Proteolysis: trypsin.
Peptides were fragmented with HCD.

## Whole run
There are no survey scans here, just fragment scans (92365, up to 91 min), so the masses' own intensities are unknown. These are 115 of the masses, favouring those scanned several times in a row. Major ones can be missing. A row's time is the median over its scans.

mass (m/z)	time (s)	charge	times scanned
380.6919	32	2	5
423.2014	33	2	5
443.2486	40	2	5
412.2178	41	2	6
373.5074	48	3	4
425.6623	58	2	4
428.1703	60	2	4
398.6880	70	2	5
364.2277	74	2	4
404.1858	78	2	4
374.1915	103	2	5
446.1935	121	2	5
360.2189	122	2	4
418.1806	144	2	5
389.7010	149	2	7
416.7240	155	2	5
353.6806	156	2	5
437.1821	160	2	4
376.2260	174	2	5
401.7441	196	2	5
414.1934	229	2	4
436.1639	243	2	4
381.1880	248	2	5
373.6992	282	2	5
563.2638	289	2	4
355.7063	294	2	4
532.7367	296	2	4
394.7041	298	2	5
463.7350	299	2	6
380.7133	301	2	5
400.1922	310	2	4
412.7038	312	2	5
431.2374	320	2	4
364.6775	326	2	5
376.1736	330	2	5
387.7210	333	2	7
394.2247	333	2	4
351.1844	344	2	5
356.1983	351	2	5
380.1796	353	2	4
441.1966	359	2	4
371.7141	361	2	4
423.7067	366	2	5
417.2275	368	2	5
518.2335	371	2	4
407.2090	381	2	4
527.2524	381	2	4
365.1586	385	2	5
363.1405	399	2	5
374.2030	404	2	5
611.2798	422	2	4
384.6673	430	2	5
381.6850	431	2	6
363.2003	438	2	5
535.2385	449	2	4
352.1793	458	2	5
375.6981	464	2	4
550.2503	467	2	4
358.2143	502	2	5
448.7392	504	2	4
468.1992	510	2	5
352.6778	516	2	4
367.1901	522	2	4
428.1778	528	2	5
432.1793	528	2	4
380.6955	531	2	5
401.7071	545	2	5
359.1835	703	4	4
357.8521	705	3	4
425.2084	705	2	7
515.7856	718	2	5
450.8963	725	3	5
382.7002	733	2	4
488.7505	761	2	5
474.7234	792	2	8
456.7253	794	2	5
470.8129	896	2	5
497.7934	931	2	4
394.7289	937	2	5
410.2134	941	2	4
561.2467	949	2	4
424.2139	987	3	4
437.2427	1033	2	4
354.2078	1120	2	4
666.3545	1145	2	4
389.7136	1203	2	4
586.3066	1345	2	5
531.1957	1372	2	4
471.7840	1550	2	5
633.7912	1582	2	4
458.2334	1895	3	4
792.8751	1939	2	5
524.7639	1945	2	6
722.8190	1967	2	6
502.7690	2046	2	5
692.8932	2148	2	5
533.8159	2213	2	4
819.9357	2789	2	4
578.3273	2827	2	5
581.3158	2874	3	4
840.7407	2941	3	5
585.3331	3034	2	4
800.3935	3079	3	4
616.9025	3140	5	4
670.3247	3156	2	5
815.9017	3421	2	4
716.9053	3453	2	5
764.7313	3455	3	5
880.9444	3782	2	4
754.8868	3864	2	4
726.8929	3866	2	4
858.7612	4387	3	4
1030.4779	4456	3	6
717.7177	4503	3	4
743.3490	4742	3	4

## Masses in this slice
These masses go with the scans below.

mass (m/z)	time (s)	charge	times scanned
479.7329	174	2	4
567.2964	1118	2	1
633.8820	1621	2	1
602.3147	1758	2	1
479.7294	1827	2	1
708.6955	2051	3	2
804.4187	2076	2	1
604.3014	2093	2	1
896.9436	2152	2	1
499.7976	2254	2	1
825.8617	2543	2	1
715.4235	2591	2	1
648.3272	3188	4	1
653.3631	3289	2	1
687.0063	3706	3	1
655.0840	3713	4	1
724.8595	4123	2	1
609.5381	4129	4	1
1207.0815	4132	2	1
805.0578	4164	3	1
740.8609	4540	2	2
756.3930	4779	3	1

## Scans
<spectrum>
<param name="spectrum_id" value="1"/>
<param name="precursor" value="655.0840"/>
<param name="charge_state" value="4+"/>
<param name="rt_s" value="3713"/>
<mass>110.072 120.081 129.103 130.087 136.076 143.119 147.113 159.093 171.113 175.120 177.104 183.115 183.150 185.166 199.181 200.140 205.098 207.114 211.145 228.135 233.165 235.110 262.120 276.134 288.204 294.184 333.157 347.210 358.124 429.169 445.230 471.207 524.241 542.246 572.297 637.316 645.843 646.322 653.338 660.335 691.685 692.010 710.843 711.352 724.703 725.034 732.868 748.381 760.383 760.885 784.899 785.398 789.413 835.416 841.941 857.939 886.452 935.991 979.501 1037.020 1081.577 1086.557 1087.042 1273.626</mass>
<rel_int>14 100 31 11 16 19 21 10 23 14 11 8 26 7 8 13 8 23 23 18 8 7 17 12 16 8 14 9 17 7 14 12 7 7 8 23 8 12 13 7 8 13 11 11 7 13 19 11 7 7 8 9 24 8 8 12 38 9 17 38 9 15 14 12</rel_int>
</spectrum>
Best hit: LGGFAVDSVGHLFWLESRPTESGR 99%
Interpreted peaks: 110.072 immonium H; 120.081 immonium F; 143.119 a(2)+; 159.093 immonium W; 171.113 b(2)+; 175.120 y(1)+; 177.104 internal-GF-CO; 200.140 a(3)+; 205.098 internal-GF; 228.135 b(3)+; 262.120 internal-GGF; 276.134 internal-GFA; 333.157 internal-GGFA; 445.230 y(8)++; 572.297 y(14)+++; 646.322 y(6)+; 653.338 y(17)+++; 660.335 b(7)+; 691.685 y(18)+++; 724.703 y(19)+++; 725.034 y(19)+++ M+1; 732.868 y(12)++; 748.381 y(20)+++; 785.398 y(7)-NH3+; 789.413 y(13)++; 835.416 y(23)+++; 857.939 y(14)++; 886.452 y(15)++; 935.991 y(16)++; 979.501 y(17)++; 1037.020 y(18)++; 1086.557 y(19)++

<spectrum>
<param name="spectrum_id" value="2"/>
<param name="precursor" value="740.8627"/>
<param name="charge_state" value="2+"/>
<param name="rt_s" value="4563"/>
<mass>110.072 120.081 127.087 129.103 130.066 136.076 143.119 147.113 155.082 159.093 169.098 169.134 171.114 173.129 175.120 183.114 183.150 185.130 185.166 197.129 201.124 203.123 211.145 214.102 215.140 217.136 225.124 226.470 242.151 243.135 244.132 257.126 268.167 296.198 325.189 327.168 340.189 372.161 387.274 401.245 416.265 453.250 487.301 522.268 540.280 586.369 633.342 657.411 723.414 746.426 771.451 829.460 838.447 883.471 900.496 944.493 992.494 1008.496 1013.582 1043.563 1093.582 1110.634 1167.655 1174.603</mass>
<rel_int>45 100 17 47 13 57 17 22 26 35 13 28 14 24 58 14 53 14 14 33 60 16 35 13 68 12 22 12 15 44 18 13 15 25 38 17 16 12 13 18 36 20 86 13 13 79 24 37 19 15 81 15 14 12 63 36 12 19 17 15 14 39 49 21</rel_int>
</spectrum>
Best hit: EIM(ox)VDMIMDVLR 70% or EIMVDM(ox)IMDVLR 20%
Interpreted peaks for the first candidate: 175.120 y(1)+; 215.140 a(2)+; 225.124 b(2)-H2O+; 243.135 b(2)+; 372.161 b(3)-H2O+; 387.274 y(3)+; 633.342 y(5)+; 746.426 y(6)+; 992.494 y(8)+; 1174.603 y(10)-CH4SO+
Probable co-eluting peptide: ISLSPVQQSLGPLENAVAGIAR [z=3] - 201.124 b(2)+; 401.245 b(4)+; 416.265 y(4)+; 487.301 y(5)+; 586.369 y(6)+; 657.411 y(7)+; 771.451 y(8)+; 900.496 y(9)+; 1013.582 y(10)+; 1110.634 y(11)+; 1167.655 y(12)+

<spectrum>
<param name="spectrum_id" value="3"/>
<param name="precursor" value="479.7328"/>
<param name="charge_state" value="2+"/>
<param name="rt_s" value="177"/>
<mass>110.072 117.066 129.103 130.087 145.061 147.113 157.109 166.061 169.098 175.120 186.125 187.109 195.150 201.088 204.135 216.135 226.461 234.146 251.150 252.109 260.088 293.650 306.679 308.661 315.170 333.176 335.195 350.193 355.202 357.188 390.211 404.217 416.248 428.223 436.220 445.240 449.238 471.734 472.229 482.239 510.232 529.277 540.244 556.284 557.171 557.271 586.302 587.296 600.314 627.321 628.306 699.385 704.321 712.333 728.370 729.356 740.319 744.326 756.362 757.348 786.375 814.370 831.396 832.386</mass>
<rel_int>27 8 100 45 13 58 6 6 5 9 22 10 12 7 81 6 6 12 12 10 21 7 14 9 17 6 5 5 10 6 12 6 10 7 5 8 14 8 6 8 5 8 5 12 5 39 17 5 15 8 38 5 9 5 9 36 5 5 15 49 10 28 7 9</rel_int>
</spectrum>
Best hit: SGDIHNTSK 99%
Interpreted peaks: 110.072 immonium H; 117.066 a(2)+; 129.103 y(1)-H2O+; 130.087 y(1)-NH3+; 145.061 b(2)+; 147.113 y(1)+; 216.135 y(2)-H2O+; 234.146 y(2)+; 260.088 b(3)+; 293.650 y(5)++; 335.195 y(3)+; 350.193 y(6)++; 436.220 y(8)++; 449.238 y(4)+; 482.239 a(5)+; 510.232 b(5)+; 586.302 y(5)+; 699.385 y(6)+

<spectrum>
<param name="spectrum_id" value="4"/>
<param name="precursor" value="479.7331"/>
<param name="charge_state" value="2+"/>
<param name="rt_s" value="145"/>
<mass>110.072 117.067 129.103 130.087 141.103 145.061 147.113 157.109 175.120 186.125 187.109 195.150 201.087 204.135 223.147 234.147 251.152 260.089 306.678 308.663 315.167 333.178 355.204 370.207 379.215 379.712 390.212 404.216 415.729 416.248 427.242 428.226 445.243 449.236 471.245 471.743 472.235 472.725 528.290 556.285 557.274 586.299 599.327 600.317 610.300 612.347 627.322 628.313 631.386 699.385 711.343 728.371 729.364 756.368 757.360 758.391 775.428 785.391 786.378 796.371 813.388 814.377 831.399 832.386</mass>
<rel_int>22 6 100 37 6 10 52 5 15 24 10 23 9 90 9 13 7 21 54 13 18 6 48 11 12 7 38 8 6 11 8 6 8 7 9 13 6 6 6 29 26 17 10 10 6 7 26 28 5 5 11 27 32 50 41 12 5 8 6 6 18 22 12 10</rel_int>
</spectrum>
The same precursor as scan 3. Shared peaks include that scan's b(2)+, b(3)+, y(1)+, y(2)+, y(4)+, y(5)+ and y(6)+.
Best hit: SGDIHNTSK 99%
Interpreted peaks: 110.072 immonium H; 117.067 a(2)+; 129.103 y(1)-H2O+; 130.087 y(1)-NH3+; 145.061 b(2)+; 147.113 y(1)+; 234.147 y(2)+; 260.089 b(3)+; 449.236 y(4)+; 586.299 y(5)+; 699.385 y(6)+
Probable co-eluting peptide: RAQAEAEGK [z=2] - 204.135 y(2)+; 333.178 y(3)+; 404.216 y(4)+; 427.242 b(4)+; 556.285 b(5)+; 627.322 b(6)+; 756.368 b(7)+; 813.388 b(8)+

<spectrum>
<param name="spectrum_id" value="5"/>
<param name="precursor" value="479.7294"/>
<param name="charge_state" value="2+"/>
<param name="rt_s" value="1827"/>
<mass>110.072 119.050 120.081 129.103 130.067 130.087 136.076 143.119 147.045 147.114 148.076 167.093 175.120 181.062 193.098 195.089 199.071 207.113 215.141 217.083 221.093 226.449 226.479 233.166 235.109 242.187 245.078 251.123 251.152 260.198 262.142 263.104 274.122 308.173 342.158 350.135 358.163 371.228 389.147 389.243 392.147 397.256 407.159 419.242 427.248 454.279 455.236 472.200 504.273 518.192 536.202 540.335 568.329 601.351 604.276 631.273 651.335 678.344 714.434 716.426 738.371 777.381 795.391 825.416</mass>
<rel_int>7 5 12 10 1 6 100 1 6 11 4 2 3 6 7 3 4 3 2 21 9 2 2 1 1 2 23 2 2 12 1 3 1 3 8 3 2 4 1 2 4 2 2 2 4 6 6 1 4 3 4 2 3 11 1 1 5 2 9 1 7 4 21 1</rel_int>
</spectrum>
Best hit: YGSFDELK 99%
Interpreted peaks: 120.081 immonium F; 129.103 y(1)-H2O+; 130.087 y(1)-NH3+; 136.076 immonium Y; 147.114 y(1)+; 193.098 a(2)+; 207.113 internal-SF-CO; 217.083 internal-DE-CO; 221.093 b(2)+; 235.109 internal-SF; 242.187 y(2)-H2O+; 245.078 internal-DE; 260.198 y(2)+; 263.104 internal-FD; 350.135 internal-SFD; 358.163 internal-DEL; 371.228 y(3)-H2O+; 389.243 y(3)+; 392.147 internal-FDE; 407.159 internal-GSFD; 504.273 y(4)+; 651.335 y(5)+; 738.371 y(6)+; 777.381 y(7)-H2O+; 795.391 y(7)+

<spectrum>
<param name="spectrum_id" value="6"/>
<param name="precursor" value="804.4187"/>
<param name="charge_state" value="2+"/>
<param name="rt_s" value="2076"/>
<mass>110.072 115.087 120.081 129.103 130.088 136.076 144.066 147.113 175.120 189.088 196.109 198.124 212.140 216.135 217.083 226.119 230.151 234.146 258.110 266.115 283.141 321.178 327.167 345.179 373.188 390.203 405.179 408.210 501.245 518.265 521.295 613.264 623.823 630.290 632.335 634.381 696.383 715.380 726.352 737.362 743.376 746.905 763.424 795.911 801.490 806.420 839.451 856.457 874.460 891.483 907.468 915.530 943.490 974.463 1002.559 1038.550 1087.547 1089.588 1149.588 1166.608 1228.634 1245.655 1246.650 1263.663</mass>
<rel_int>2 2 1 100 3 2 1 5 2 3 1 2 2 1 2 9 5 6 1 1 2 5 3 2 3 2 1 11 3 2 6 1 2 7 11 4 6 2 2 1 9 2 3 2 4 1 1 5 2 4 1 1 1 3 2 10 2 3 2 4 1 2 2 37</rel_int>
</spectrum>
Best hit: DTKPQFQEIISSSK 99%
Interpreted peaks: 120.081 immonium F; 129.103 y(1)-H2O+; 130.088 y(1)-NH3+; 147.113 y(1)+; 189.088 a(2)+; 198.124 internal-PQ-CO; 212.140 internal-TK-H2O; 216.135 y(2)-H2O+; 217.083 b(2)+; 226.119 internal-PQ; 230.151 internal-TK; 234.146 y(2)+; 258.110 internal-QE; 321.178 y(3)+; 327.167 b(3)-H2O+; 345.179 b(3)+; 373.188 internal-PQF; 390.203 y(4)-H2O+; 405.179 internal-FQE; 408.210 y(4)+; 501.245 internal-PQFQ; 518.265 internal-FQEI; 521.295 y(5)+; 623.823 y(11)-NH3++; 630.290 internal-PQFQE; 632.335 y(11)++; 634.381 y(6)+; 696.383 y(12)++; 743.376 internal-PQFQEI; 746.905 y(13)++; 763.424 y(7)+; 795.911 p-NH3++; 874.460 y(8)-NH3+; 891.483 y(8)+; 974.463 b(8)+; 1038.550 y(9)+; 1087.547 b(9)+; 1149.588 y(10)-NH3+; 1166.608 y(10)+; 1245.655 y(11)-H2O+; 1246.650 y(11)-H2O+ M+1; 1263.663 y(11)+

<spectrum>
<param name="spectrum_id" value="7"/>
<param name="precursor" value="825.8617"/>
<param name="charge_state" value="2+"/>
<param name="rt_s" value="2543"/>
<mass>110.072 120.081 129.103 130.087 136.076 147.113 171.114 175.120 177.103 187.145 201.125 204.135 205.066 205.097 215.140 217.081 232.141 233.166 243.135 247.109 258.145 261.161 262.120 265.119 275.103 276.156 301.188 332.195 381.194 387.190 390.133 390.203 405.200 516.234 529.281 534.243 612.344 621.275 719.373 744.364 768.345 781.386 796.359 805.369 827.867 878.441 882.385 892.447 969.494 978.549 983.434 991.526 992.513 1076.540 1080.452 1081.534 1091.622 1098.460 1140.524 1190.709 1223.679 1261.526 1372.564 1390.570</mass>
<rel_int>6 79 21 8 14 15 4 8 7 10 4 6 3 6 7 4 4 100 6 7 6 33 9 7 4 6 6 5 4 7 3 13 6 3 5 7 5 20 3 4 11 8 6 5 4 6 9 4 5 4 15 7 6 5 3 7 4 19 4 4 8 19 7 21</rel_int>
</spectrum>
Best hit: FIEYDTNFSEEEK 99%
Interpreted peaks: 120.081 immonium F; 129.103 y(1)-H2O+; 130.087 y(1)-NH3+; 136.076 immonium Y; 147.113 y(1)+; 215.140 internal-IE-CO; 217.081 internal-DT; 233.166 a(2)+; 243.135 internal-IE; 258.145 y(2)-H2O+; 261.161 b(2)+; 262.120 internal-NF; 276.156 y(2)+; 387.190 y(3)-H2O+; 390.203 b(3)+; 405.200 y(3)+; 516.234 y(4)-H2O+; 534.243 y(4)+; 621.275 y(5)+; 768.345 y(6)+; 882.385 y(7)+; 983.434 y(8)+; 1080.452 y(9)-H2O+; 1098.460 y(9)+; 1261.526 y(10)+; 1372.564 y(11)-H2O+; 1390.570 y(11)+

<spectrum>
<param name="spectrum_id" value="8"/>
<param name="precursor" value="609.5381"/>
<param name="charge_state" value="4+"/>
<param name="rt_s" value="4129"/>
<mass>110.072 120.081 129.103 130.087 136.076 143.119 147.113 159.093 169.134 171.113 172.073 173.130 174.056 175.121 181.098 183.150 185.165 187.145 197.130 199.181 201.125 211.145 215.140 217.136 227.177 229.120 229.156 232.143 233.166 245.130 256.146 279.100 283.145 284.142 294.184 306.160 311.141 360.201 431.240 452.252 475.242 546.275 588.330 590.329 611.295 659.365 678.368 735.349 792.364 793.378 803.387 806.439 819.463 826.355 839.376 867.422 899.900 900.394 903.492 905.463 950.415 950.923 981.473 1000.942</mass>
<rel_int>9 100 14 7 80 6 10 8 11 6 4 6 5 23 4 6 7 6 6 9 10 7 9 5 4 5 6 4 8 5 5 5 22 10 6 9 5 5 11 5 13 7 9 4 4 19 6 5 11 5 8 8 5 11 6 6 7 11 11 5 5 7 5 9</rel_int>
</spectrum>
Best hit: FYYDLQSELYTSPFAIYHR with a sodium ion in place of a proton (+21.982 Da); the site is not settled 90%
Interpreted peaks: 110.072 immonium H; 120.081 immonium F; 136.076 immonium Y; 175.121 y(1)+; 201.125 internal-DL-CO; 217.136 internal-PF-CO; 229.120 internal-DL; 245.130 internal-PF; 279.100 internal-YD; 283.145 a(2)+; 311.141 b(2)+; 452.252 y(7)++; 475.242 y(3)+; 588.330 y(4)+; 659.365 y(5)+; 803.387 y(13)++; 806.439 y(6)+; 867.422 y(14)++; 900.394 b(7)-NH3+; 903.492 y(7)+; 981.473 y(16)++

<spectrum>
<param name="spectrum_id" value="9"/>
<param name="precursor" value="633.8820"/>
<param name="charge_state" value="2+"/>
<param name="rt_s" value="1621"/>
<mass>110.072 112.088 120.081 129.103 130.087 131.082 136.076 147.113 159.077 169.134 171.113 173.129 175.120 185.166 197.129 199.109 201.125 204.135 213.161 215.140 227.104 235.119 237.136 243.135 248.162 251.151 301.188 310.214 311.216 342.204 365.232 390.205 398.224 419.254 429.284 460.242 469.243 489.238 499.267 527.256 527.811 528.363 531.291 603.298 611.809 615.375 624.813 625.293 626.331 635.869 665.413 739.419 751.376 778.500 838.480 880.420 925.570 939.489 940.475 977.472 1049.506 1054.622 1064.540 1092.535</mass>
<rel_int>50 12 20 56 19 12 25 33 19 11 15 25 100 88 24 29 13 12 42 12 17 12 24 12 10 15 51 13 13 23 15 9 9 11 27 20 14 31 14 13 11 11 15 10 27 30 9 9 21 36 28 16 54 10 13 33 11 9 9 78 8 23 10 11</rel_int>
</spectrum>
Best hit: VIEFLHVKPGK 99%
Interpreted peaks: 110.072 immonium H; 120.081 immonium F; 129.103 y(1)-H2O+; 130.087 y(1)-NH3+; 147.113 y(1)+; 185.166 a(2)+; 204.135 y(2)+; 213.161 b(2)+; 301.188 y(3)+; 342.204 b(3)+; 365.232 internal-HVK; 390.205 internal-IEF; 398.224 internal-FLH; 429.284 y(4)+; 527.811 y(9)++; 665.413 y(6)+; 739.419 b(6)+; 778.500 y(7)+; 838.480 b(7)+; 925.570 y(8)+
Probable co-eluting peptide: SAMPEGYVQER [z=2] - 159.077 b(2)+; 175.120 y(1)+; 531.291 y(4)+; 751.376 y(6)+; 880.420 y(7)+; 977.472 y(8)+

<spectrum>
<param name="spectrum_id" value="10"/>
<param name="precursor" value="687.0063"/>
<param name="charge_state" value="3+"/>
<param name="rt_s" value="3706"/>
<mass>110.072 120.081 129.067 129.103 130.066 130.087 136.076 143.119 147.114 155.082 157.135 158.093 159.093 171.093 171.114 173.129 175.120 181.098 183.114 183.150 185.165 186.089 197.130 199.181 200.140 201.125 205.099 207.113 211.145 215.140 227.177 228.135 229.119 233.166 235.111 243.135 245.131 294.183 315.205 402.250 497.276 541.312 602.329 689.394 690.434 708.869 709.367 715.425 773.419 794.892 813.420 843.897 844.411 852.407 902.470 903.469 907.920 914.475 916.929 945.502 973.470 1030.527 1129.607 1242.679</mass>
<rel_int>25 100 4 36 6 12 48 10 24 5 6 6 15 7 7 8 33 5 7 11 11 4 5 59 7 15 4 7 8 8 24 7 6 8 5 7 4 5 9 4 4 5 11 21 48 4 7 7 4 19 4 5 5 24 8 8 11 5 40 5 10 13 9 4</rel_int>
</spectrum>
Best hit: LLEN(deam)GDRWETEIAENLR 99%
Interpreted peaks: 158.093 y(1)-NH3+; 159.093 immonium W; 175.120 y(1)+; 199.181 a(2)+; 227.177 b(2)+; 402.250 y(3)+; 602.329 y(5)+; 708.869 y(11)++; 709.367 y(11)++ M+1; 794.892 y(13)++; 843.897 y(14)-NH3++; 852.407 y(14)++; 907.920 y(15)-H2O++; 916.929 y(15)++; 945.502 y(8)+; 973.470 y(16)++

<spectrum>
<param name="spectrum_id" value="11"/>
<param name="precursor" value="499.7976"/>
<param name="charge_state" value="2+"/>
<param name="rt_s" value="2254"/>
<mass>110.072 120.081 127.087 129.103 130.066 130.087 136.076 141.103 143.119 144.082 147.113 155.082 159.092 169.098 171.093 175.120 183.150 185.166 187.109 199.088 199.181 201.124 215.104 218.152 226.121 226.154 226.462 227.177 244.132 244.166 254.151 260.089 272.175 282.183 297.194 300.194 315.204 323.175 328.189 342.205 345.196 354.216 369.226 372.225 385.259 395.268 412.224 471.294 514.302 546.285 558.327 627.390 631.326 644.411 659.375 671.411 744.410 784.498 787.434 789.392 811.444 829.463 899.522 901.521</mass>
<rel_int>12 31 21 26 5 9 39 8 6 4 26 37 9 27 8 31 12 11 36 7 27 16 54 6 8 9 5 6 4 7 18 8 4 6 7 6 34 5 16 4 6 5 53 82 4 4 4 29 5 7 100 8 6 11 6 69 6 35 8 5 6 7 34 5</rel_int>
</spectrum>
Best hit: VDIISVGPAK 50% or VDILSVGPAK 50%
Interpreted peaks for the first candidate: 127.087 internal-GP-CO; 129.103 y(1)-H2O+; 130.087 y(1)-NH3+; 141.103 internal-PA-CO; 147.113 y(1)+; 155.082 internal-GP; 169.098 internal-PA; 187.109 a(2)+; 199.181 internal-II-CO; 201.124 y(2)-NH3+; 215.104 b(2)+; 218.152 y(2)+; 226.121 internal-GPA; 227.177 internal-II; 244.132 internal-SVG; 254.151 internal-VGP; 297.194 y(3)-H2O+; 300.194 a(3)+; 315.204 y(3)+; 328.189 b(3)+; 342.205 internal-DII; 354.216 y(4)-H2O+; 372.225 y(4)+; 471.294 y(5)+; 558.327 y(6)+; 671.411 y(7)+; 784.498 y(8)+; 899.522 y(9)+

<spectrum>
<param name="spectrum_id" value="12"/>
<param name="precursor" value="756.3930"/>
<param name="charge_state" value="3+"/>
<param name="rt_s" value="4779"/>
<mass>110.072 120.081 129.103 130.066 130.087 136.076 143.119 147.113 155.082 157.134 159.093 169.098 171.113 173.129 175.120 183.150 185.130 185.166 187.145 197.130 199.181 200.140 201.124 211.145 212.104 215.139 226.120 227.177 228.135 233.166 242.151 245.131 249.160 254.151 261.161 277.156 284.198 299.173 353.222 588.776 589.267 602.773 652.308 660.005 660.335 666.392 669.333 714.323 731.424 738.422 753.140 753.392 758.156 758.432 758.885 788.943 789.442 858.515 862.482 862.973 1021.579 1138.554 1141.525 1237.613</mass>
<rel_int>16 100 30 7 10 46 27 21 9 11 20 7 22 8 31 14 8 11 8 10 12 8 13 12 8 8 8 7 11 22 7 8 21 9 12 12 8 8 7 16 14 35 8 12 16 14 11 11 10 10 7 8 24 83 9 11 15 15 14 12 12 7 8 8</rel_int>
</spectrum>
Best hit: GLIAGVEYPLLAENISDYMAK 90%
Interpreted peaks: 129.103 y(1)-H2O+; 130.087 y(1)-NH3+; 136.076 immonium Y; 143.119 a(2)+; 147.113 y(1)+; 171.113 b(2)+; 200.140 y(2)-H2O+; 201.124 y(2)-NH3+; 284.198 b(3)+; 714.323 y(6)+; 1141.525 y(10)+

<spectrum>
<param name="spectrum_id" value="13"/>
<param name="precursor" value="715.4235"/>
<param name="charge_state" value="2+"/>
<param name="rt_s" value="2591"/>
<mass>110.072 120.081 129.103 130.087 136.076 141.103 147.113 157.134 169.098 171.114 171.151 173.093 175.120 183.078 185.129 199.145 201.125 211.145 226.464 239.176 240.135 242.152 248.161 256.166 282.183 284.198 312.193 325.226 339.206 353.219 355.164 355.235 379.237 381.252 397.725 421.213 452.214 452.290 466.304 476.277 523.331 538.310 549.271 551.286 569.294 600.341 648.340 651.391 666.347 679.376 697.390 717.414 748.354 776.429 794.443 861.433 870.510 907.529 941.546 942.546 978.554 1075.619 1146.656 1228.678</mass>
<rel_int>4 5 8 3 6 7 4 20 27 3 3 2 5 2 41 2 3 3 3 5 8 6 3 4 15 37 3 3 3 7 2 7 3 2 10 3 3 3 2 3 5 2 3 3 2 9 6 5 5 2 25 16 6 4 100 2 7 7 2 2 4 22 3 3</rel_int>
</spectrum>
Best hit: AIVAPALPPPEQVK 99%
Interpreted peaks: 129.103 y(1)-H2O+; 130.087 y(1)-NH3+; 141.103 internal-AP-CO; 147.113 y(1)+; 157.134 a(2)+; 169.098 internal-AP; 171.114 internal-VA; 185.129 b(2)+; 211.145 internal-LP; 240.135 internal-APA; 282.183 internal-PAL; 284.198 b(3)+; 339.206 internal-VAPA; 353.219 internal-APAL; 355.164 internal-PEQ; 355.235 b(4)+; 379.237 internal-PALP; 381.252 internal-IVAP; 397.725 y(7)++; 421.213 internal-PPPE; 452.214 internal-PPEQ; 452.290 b(5)+; 523.331 b(6)+; 538.310 y(10)++; 549.271 internal-PPPEQ; 551.286 internal-PPEQV; 600.341 y(5)+; 648.340 internal-PPPEQV; 679.376 y(6)-H2O+; 697.390 y(6)+; 776.429 y(7)-H2O+; 794.443 y(7)+; 907.529 y(8)+; 1075.619 y(10)+; 1146.656 y(11)+

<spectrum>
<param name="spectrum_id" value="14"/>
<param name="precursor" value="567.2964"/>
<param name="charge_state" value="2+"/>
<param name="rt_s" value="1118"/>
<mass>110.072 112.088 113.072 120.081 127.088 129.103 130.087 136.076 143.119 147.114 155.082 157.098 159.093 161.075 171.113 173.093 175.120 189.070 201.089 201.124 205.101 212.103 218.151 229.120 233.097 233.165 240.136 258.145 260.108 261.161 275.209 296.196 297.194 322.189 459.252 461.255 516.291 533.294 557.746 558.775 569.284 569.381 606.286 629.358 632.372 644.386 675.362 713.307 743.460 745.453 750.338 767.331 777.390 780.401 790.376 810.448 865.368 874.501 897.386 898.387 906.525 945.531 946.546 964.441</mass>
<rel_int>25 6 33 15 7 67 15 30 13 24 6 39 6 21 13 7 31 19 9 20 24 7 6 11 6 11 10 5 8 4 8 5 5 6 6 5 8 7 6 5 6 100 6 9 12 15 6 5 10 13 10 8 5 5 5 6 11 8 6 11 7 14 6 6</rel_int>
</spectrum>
Best hit: GMAEIVEEKK 99%
Interpreted peaks: 129.103 y(1)-H2O+; 130.087 y(1)-NH3+; 147.114 y(1)+; 161.075 a(2)+; 189.070 b(2)+; 260.108 b(3)+; 275.209 y(2)+; 533.294 y(4)+; 632.372 y(5)+; 745.453 y(6)+; 874.501 y(7)+; 945.531 y(8)+

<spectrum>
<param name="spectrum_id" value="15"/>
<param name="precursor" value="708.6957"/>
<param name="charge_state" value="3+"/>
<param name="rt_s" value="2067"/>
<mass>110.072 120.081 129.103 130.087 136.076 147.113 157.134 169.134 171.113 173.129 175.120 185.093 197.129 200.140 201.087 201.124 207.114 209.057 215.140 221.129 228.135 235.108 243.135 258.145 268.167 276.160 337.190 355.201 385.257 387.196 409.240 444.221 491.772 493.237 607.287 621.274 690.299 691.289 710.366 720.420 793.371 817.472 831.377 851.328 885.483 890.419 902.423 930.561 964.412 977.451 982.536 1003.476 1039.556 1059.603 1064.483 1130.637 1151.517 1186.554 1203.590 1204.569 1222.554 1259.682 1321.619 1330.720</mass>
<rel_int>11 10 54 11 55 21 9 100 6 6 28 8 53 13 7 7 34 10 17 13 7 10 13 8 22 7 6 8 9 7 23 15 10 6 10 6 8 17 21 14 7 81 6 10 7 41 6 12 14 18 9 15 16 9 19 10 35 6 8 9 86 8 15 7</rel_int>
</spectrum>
Best hit: AYQSATTAAEAELPPTHPIR 99%
Interpreted peaks: 110.072 immonium H; 136.076 immonium Y; 175.120 y(1)+; 207.114 a(2)+; 235.108 b(2)+; 385.257 y(3)+; 409.240 y(7)++; 720.420 y(6)+; 817.472 y(7)+; 930.561 y(8)+; 1059.603 y(9)+; 1130.637 y(10)+; 1259.682 y(11)+; 1330.720 y(12)+

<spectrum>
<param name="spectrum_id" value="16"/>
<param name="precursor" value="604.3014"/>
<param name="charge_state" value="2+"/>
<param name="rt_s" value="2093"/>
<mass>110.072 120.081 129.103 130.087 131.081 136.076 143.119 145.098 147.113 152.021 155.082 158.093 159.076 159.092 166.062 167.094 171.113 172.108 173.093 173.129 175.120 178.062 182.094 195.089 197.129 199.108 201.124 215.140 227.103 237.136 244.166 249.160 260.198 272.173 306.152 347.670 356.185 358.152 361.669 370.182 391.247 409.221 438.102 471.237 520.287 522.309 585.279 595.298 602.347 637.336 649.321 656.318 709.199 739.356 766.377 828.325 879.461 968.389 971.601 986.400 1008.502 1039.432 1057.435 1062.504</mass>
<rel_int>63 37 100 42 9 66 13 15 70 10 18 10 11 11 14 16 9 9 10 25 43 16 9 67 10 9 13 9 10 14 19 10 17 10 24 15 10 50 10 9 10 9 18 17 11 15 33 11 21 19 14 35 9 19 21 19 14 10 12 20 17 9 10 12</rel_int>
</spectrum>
Best hit: QAELEDIYAR 99%
Interpreted peaks: 136.076 immonium Y; 158.093 y(1)-NH3+; 172.108 a(2)+; 175.120 y(1)+; 182.094 b(2)-H2O+; 409.221 y(3)+; 522.309 y(4)+; 595.298 p-H2O++; 637.336 y(5)+; 766.377 y(6)+; 879.461 y(7)+; 1008.502 y(8)+

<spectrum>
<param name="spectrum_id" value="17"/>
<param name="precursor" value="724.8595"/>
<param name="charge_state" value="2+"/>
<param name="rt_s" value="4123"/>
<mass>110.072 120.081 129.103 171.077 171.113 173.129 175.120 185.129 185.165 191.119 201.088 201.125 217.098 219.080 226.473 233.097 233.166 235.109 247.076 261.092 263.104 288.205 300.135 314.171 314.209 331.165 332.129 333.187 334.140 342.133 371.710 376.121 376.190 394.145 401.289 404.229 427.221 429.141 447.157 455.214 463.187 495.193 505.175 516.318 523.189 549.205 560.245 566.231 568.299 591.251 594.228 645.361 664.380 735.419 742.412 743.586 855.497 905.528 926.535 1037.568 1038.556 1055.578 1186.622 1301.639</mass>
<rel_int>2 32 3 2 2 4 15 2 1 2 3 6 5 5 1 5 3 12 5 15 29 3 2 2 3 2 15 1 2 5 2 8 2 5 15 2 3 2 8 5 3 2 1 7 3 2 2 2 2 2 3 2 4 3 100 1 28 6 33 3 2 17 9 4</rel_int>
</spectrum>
Best hit: FDMEALPEDLIR 99%
Interpreted peaks: 120.081 immonium F; 175.120 y(1)+; 185.129 internal-AL; 201.088 internal-EA; 219.080 internal-DM-CO; 233.097 internal-ME-CO; 235.109 a(2)+; 247.076 internal-DM; 261.092 internal-ME; 263.104 b(2)+; 288.205 y(2)+; 314.171 internal-EAL; 332.129 internal-MEA; 342.133 internal-PED; 371.710 y(6)++; 376.121 internal-DME; 394.145 b(3)+; 401.289 y(3)+; 447.157 internal-DMEA; 455.214 internal-LPED; 495.193 a(4)+; 505.175 b(4)-H2O+; 516.318 y(4)+; 523.189 b(4)+; 566.231 a(5)+; 568.299 internal-PEDLI; 594.228 b(5)+; 645.361 y(5)+; 742.412 y(6)+; 855.497 y(7)+; 926.535 y(8)+; 1037.568 y(9)-H2O+; 1038.556 y(9)-NH3+; 1055.578 y(9)+; 1186.622 y(10)+; 1301.639 y(11)+
Probable co-eluting peptide: TVLVEPTSGNTGIGLAFIAASR [z=3] - 201.125 b(2)+; 314.209 b(3)+; 404.229 y(4)+; 664.380 y(6)+; 735.419 y(7)+; 905.528 y(9)+

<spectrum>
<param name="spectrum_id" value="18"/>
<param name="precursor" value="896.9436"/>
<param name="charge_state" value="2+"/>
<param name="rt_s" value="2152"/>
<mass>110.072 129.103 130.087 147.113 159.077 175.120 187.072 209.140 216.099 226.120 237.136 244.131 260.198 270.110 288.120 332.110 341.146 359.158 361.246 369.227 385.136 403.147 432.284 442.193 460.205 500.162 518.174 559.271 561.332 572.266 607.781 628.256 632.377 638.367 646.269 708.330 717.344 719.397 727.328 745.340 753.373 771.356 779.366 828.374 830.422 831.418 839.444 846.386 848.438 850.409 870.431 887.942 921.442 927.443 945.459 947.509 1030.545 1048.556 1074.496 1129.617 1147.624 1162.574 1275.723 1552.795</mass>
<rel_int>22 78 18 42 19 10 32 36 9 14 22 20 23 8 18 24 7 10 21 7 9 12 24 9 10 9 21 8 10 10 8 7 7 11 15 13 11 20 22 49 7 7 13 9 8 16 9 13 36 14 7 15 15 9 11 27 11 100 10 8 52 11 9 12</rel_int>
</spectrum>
Best hit: DATDDKVTVESAEATLK 99%
Interpreted peaks: 129.103 y(1)-H2O+; 130.087 y(1)-NH3+; 147.113 y(1)+; 159.077 a(2)+; 187.072 b(2)+; 244.131 internal-DK; 260.198 y(2)+; 270.110 b(3)-H2O+; 288.120 b(3)+; 332.110 internal-TDD; 359.158 internal-DDK; 361.246 y(3)+; 385.136 b(4)-H2O+; 403.147 b(4)+; 432.284 y(4)+; 460.205 internal-TDDK; 500.162 b(5)-H2O+; 518.174 b(5)+; 561.332 y(5)+; 572.266 b(11)-H2O++; 607.781 b(12)-H2O++; 628.256 b(6)-H2O+; 638.367 y(12)++; 646.269 b(6)+; 717.344 a(7)+; 719.397 y(7)+; 727.328 b(7)-H2O+; 745.340 b(7)+; 828.374 b(8)-H2O+; 830.422 y(8)-H2O+; 831.418 y(8)-NH3+; 846.386 b(8)+; 848.438 y(8)+; 887.942 p-H2O++; 927.443 b(9)-H2O+; 945.459 b(9)+; 947.509 y(9)+; 1030.545 y(10)-H2O+; 1048.556 y(10)+; 1074.496 b(10)+; 1129.617 y(11)-H2O+; 1147.624 y(11)+; 1275.723 y(12)+

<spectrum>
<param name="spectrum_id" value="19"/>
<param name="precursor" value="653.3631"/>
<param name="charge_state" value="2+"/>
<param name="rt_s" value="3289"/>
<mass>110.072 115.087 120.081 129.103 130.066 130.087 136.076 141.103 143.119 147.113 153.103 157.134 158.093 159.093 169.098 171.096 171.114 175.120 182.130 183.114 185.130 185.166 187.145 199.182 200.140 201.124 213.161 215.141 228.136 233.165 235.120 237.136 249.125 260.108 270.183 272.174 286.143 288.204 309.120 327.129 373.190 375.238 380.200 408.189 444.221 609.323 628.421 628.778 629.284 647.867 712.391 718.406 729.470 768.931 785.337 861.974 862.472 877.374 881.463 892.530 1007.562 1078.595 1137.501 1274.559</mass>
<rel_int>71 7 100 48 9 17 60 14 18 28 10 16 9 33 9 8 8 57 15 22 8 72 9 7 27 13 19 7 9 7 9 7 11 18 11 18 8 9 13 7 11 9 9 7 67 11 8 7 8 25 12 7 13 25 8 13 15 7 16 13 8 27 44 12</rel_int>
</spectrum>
Best hit: QVADYTLNLLR 99%
Interpreted peaks: 136.076 immonium Y; 158.093 y(1)-NH3+; 175.120 y(1)+; 200.140 a(2)+; 228.136 b(2)+; 288.204 y(2)+; 628.421 y(5)+; 729.470 y(6)+; 892.530 y(7)+; 1007.562 y(8)+; 1078.595 y(9)+

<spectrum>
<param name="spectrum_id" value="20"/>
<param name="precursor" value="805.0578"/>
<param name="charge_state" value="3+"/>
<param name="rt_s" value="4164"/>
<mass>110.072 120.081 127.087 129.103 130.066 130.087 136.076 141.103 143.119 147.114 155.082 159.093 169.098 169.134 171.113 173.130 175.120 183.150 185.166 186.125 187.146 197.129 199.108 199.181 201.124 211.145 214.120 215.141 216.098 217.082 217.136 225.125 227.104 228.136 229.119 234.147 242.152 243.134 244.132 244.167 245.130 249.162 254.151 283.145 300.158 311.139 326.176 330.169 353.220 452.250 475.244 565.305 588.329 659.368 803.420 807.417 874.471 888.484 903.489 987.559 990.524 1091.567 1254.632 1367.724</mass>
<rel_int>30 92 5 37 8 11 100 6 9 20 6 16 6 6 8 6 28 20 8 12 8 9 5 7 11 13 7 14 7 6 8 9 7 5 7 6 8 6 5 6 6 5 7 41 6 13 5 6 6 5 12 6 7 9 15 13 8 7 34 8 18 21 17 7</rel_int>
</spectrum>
Against scan 8, this peptide measures about 21.97 Da lighter. The peaks in common include scan 8's b(2)+, y(1)+, y(3)+, y(4)+, y(5)+, y(7)+ and y(7)++.
Best hit: FYYDLQSELYTSPFAIYHR 99%
Interpreted peaks: 110.072 immonium H; 120.081 immonium F; 136.076 immonium Y; 175.120 y(1)+; 201.124 internal-DL-CO; 215.141 internal-EL-CO; 216.098 internal-QS; 217.082 internal-SE; 217.136 internal-PF-CO; 225.125 internal-EL-H2O; 229.119 internal-DL; 242.152 internal-LQ; 243.134 internal-EL; 245.130 internal-PF; 283.145 a(2)+; 311.139 b(2)+; 330.169 internal-SEL; 452.250 y(7)++; 475.244 y(3)+; 588.329 y(4)+; 659.368 y(5)+; 903.489 y(7)+; 990.524 y(8)+; 1091.567 y(9)+; 1254.632 y(10)+; 1367.724 y(11)+

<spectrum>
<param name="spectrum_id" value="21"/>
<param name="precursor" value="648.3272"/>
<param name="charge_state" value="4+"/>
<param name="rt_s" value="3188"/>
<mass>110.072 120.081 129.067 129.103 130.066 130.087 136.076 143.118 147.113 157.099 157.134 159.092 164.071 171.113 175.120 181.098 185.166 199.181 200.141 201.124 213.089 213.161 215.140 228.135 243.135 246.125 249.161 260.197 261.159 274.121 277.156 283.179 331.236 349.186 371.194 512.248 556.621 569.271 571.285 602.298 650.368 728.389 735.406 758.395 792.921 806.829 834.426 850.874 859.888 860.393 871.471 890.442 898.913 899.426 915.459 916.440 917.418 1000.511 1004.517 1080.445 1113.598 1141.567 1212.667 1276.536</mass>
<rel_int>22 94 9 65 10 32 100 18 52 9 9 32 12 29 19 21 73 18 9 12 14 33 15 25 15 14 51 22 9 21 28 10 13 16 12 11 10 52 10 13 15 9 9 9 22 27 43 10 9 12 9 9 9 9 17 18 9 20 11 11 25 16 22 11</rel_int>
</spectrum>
Best hit: IYIEQFEPDVSKHDMDAQIALK 90%
Interpreted peaks: 110.072 immonium H; 120.081 immonium F; 129.103 y(1)-H2O+; 130.087 y(1)-NH3+; 136.076 immonium Y; 147.113 y(1)+; 249.161 a(2)+; 260.197 y(2)+; 277.156 b(2)+; 331.236 y(3)+; 371.194 internal-IEQ; 556.621 y(15)+++; 571.285 y(10)++; 728.389 y(13)++; 834.426 y(15)++; 871.471 y(8)-H2O+; 890.442 y(16)-NH3++; 1004.517 y(9)+; 1141.567 y(10)+

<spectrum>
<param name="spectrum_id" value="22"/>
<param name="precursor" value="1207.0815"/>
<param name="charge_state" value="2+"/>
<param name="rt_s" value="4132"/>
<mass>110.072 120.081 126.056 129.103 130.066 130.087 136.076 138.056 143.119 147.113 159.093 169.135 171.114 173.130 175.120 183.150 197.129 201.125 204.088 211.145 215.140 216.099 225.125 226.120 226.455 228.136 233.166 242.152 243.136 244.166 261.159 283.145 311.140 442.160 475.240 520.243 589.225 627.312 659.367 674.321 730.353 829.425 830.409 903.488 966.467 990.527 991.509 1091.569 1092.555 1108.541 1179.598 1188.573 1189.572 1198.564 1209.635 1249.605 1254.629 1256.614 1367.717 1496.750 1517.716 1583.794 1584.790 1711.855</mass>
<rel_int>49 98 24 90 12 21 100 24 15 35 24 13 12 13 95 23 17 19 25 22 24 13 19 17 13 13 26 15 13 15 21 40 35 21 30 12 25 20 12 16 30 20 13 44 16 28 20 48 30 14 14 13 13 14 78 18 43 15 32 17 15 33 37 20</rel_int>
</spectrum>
The same neutral mass as scan 20, at another charge. Shared peaks include that scan's y(1)+, y(3)+, y(5)+, y(7)+, y(8)+, y(9)+, y(10)+ and y(11)+.
Best hit: FYYDLQSELYTSPFAIYHR 99%
Interpreted peaks: 110.072 immonium H; 120.081 immonium F; 136.076 immonium Y; 175.120 y(1)+; 215.140 internal-EL-CO; 216.099 internal-QS; 225.125 internal-EL-H2O; 242.152 internal-LQ; 243.136 internal-EL; 283.145 a(2)+; 311.140 b(2)+; 442.160 internal-YYD; 475.240 y(3)+; 520.243 internal-YDLQ; 589.225 b(4)+; 659.367 y(5)+; 903.488 y(7)+; 990.527 y(8)+; 1091.569 y(9)+; 1198.564 p-NH3++; 1254.629 y(10)+; 1367.717 y(11)+; 1496.750 y(12)+; 1583.794 y(13)+; 1584.790 y(13)+ M+1; 1711.855 y(14)+

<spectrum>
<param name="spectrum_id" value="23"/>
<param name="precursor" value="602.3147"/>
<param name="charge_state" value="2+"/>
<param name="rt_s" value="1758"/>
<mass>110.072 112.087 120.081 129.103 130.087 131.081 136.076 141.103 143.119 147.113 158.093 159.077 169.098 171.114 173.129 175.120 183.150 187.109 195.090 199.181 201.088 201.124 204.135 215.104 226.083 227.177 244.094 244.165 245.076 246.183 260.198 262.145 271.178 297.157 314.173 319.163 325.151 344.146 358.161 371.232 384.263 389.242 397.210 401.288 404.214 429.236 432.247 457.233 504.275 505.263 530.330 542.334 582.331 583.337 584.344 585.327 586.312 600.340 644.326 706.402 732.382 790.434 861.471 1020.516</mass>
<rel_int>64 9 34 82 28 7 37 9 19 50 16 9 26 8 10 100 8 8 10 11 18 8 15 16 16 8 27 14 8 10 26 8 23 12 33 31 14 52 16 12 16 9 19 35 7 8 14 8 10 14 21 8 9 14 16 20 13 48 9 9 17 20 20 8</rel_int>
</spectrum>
Best hit: ENVASVVTAADK 99%
Interpreted peaks: 129.103 y(1)-H2O+; 130.087 y(1)-NH3+; 147.113 y(1)+; 226.083 b(2)-H2O+; 244.094 b(2)+; 325.151 b(3)-H2O+; 404.214 y(4)+; 505.263 y(5)+; 790.434 y(8)+; 861.471 y(9)+

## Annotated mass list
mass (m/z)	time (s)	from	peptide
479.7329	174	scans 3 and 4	SGDIHNTSK
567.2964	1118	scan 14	GMAEIVEEKK
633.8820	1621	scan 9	VIEFLHVKPGK
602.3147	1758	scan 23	ENVASVVTAADK
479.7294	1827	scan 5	YGSFDELK
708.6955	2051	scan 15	AYQSATTAAEAELPPTHPIR
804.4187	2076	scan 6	DTKPQFQEIISSSK
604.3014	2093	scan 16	QAELEDIYAR
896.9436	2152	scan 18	DATDDKVTVESAEATLK
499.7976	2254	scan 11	VDIISVGPAK (I or L uncertain)
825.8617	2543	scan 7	FIEYDTNFSEEEK
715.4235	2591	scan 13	AIVAPALPPPEQVK
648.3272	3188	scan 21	IYIEQFEPDVSKHDMDAQIALK
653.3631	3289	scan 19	QVADYTLNLLR
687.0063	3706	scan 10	LLEN(deam)GDRWETEIAENLR
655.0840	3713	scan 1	LGGFAVDSVGHLFWLESRPTESGR
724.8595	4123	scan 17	FDMEALPEDLIR
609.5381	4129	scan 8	FYYDLQSELYTSPFAIYHR with a sodium ion in place of a proton (+21.982 Da); the site is not settled
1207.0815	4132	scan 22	FYYDLQSELYTSPFAIYHR
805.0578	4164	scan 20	FYYDLQSELYTSPFAIYHR
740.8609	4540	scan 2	EIM(ox)VDMIMDVLR (site uncertain)
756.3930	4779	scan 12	GLIAGVEYPLLAENISDYMAK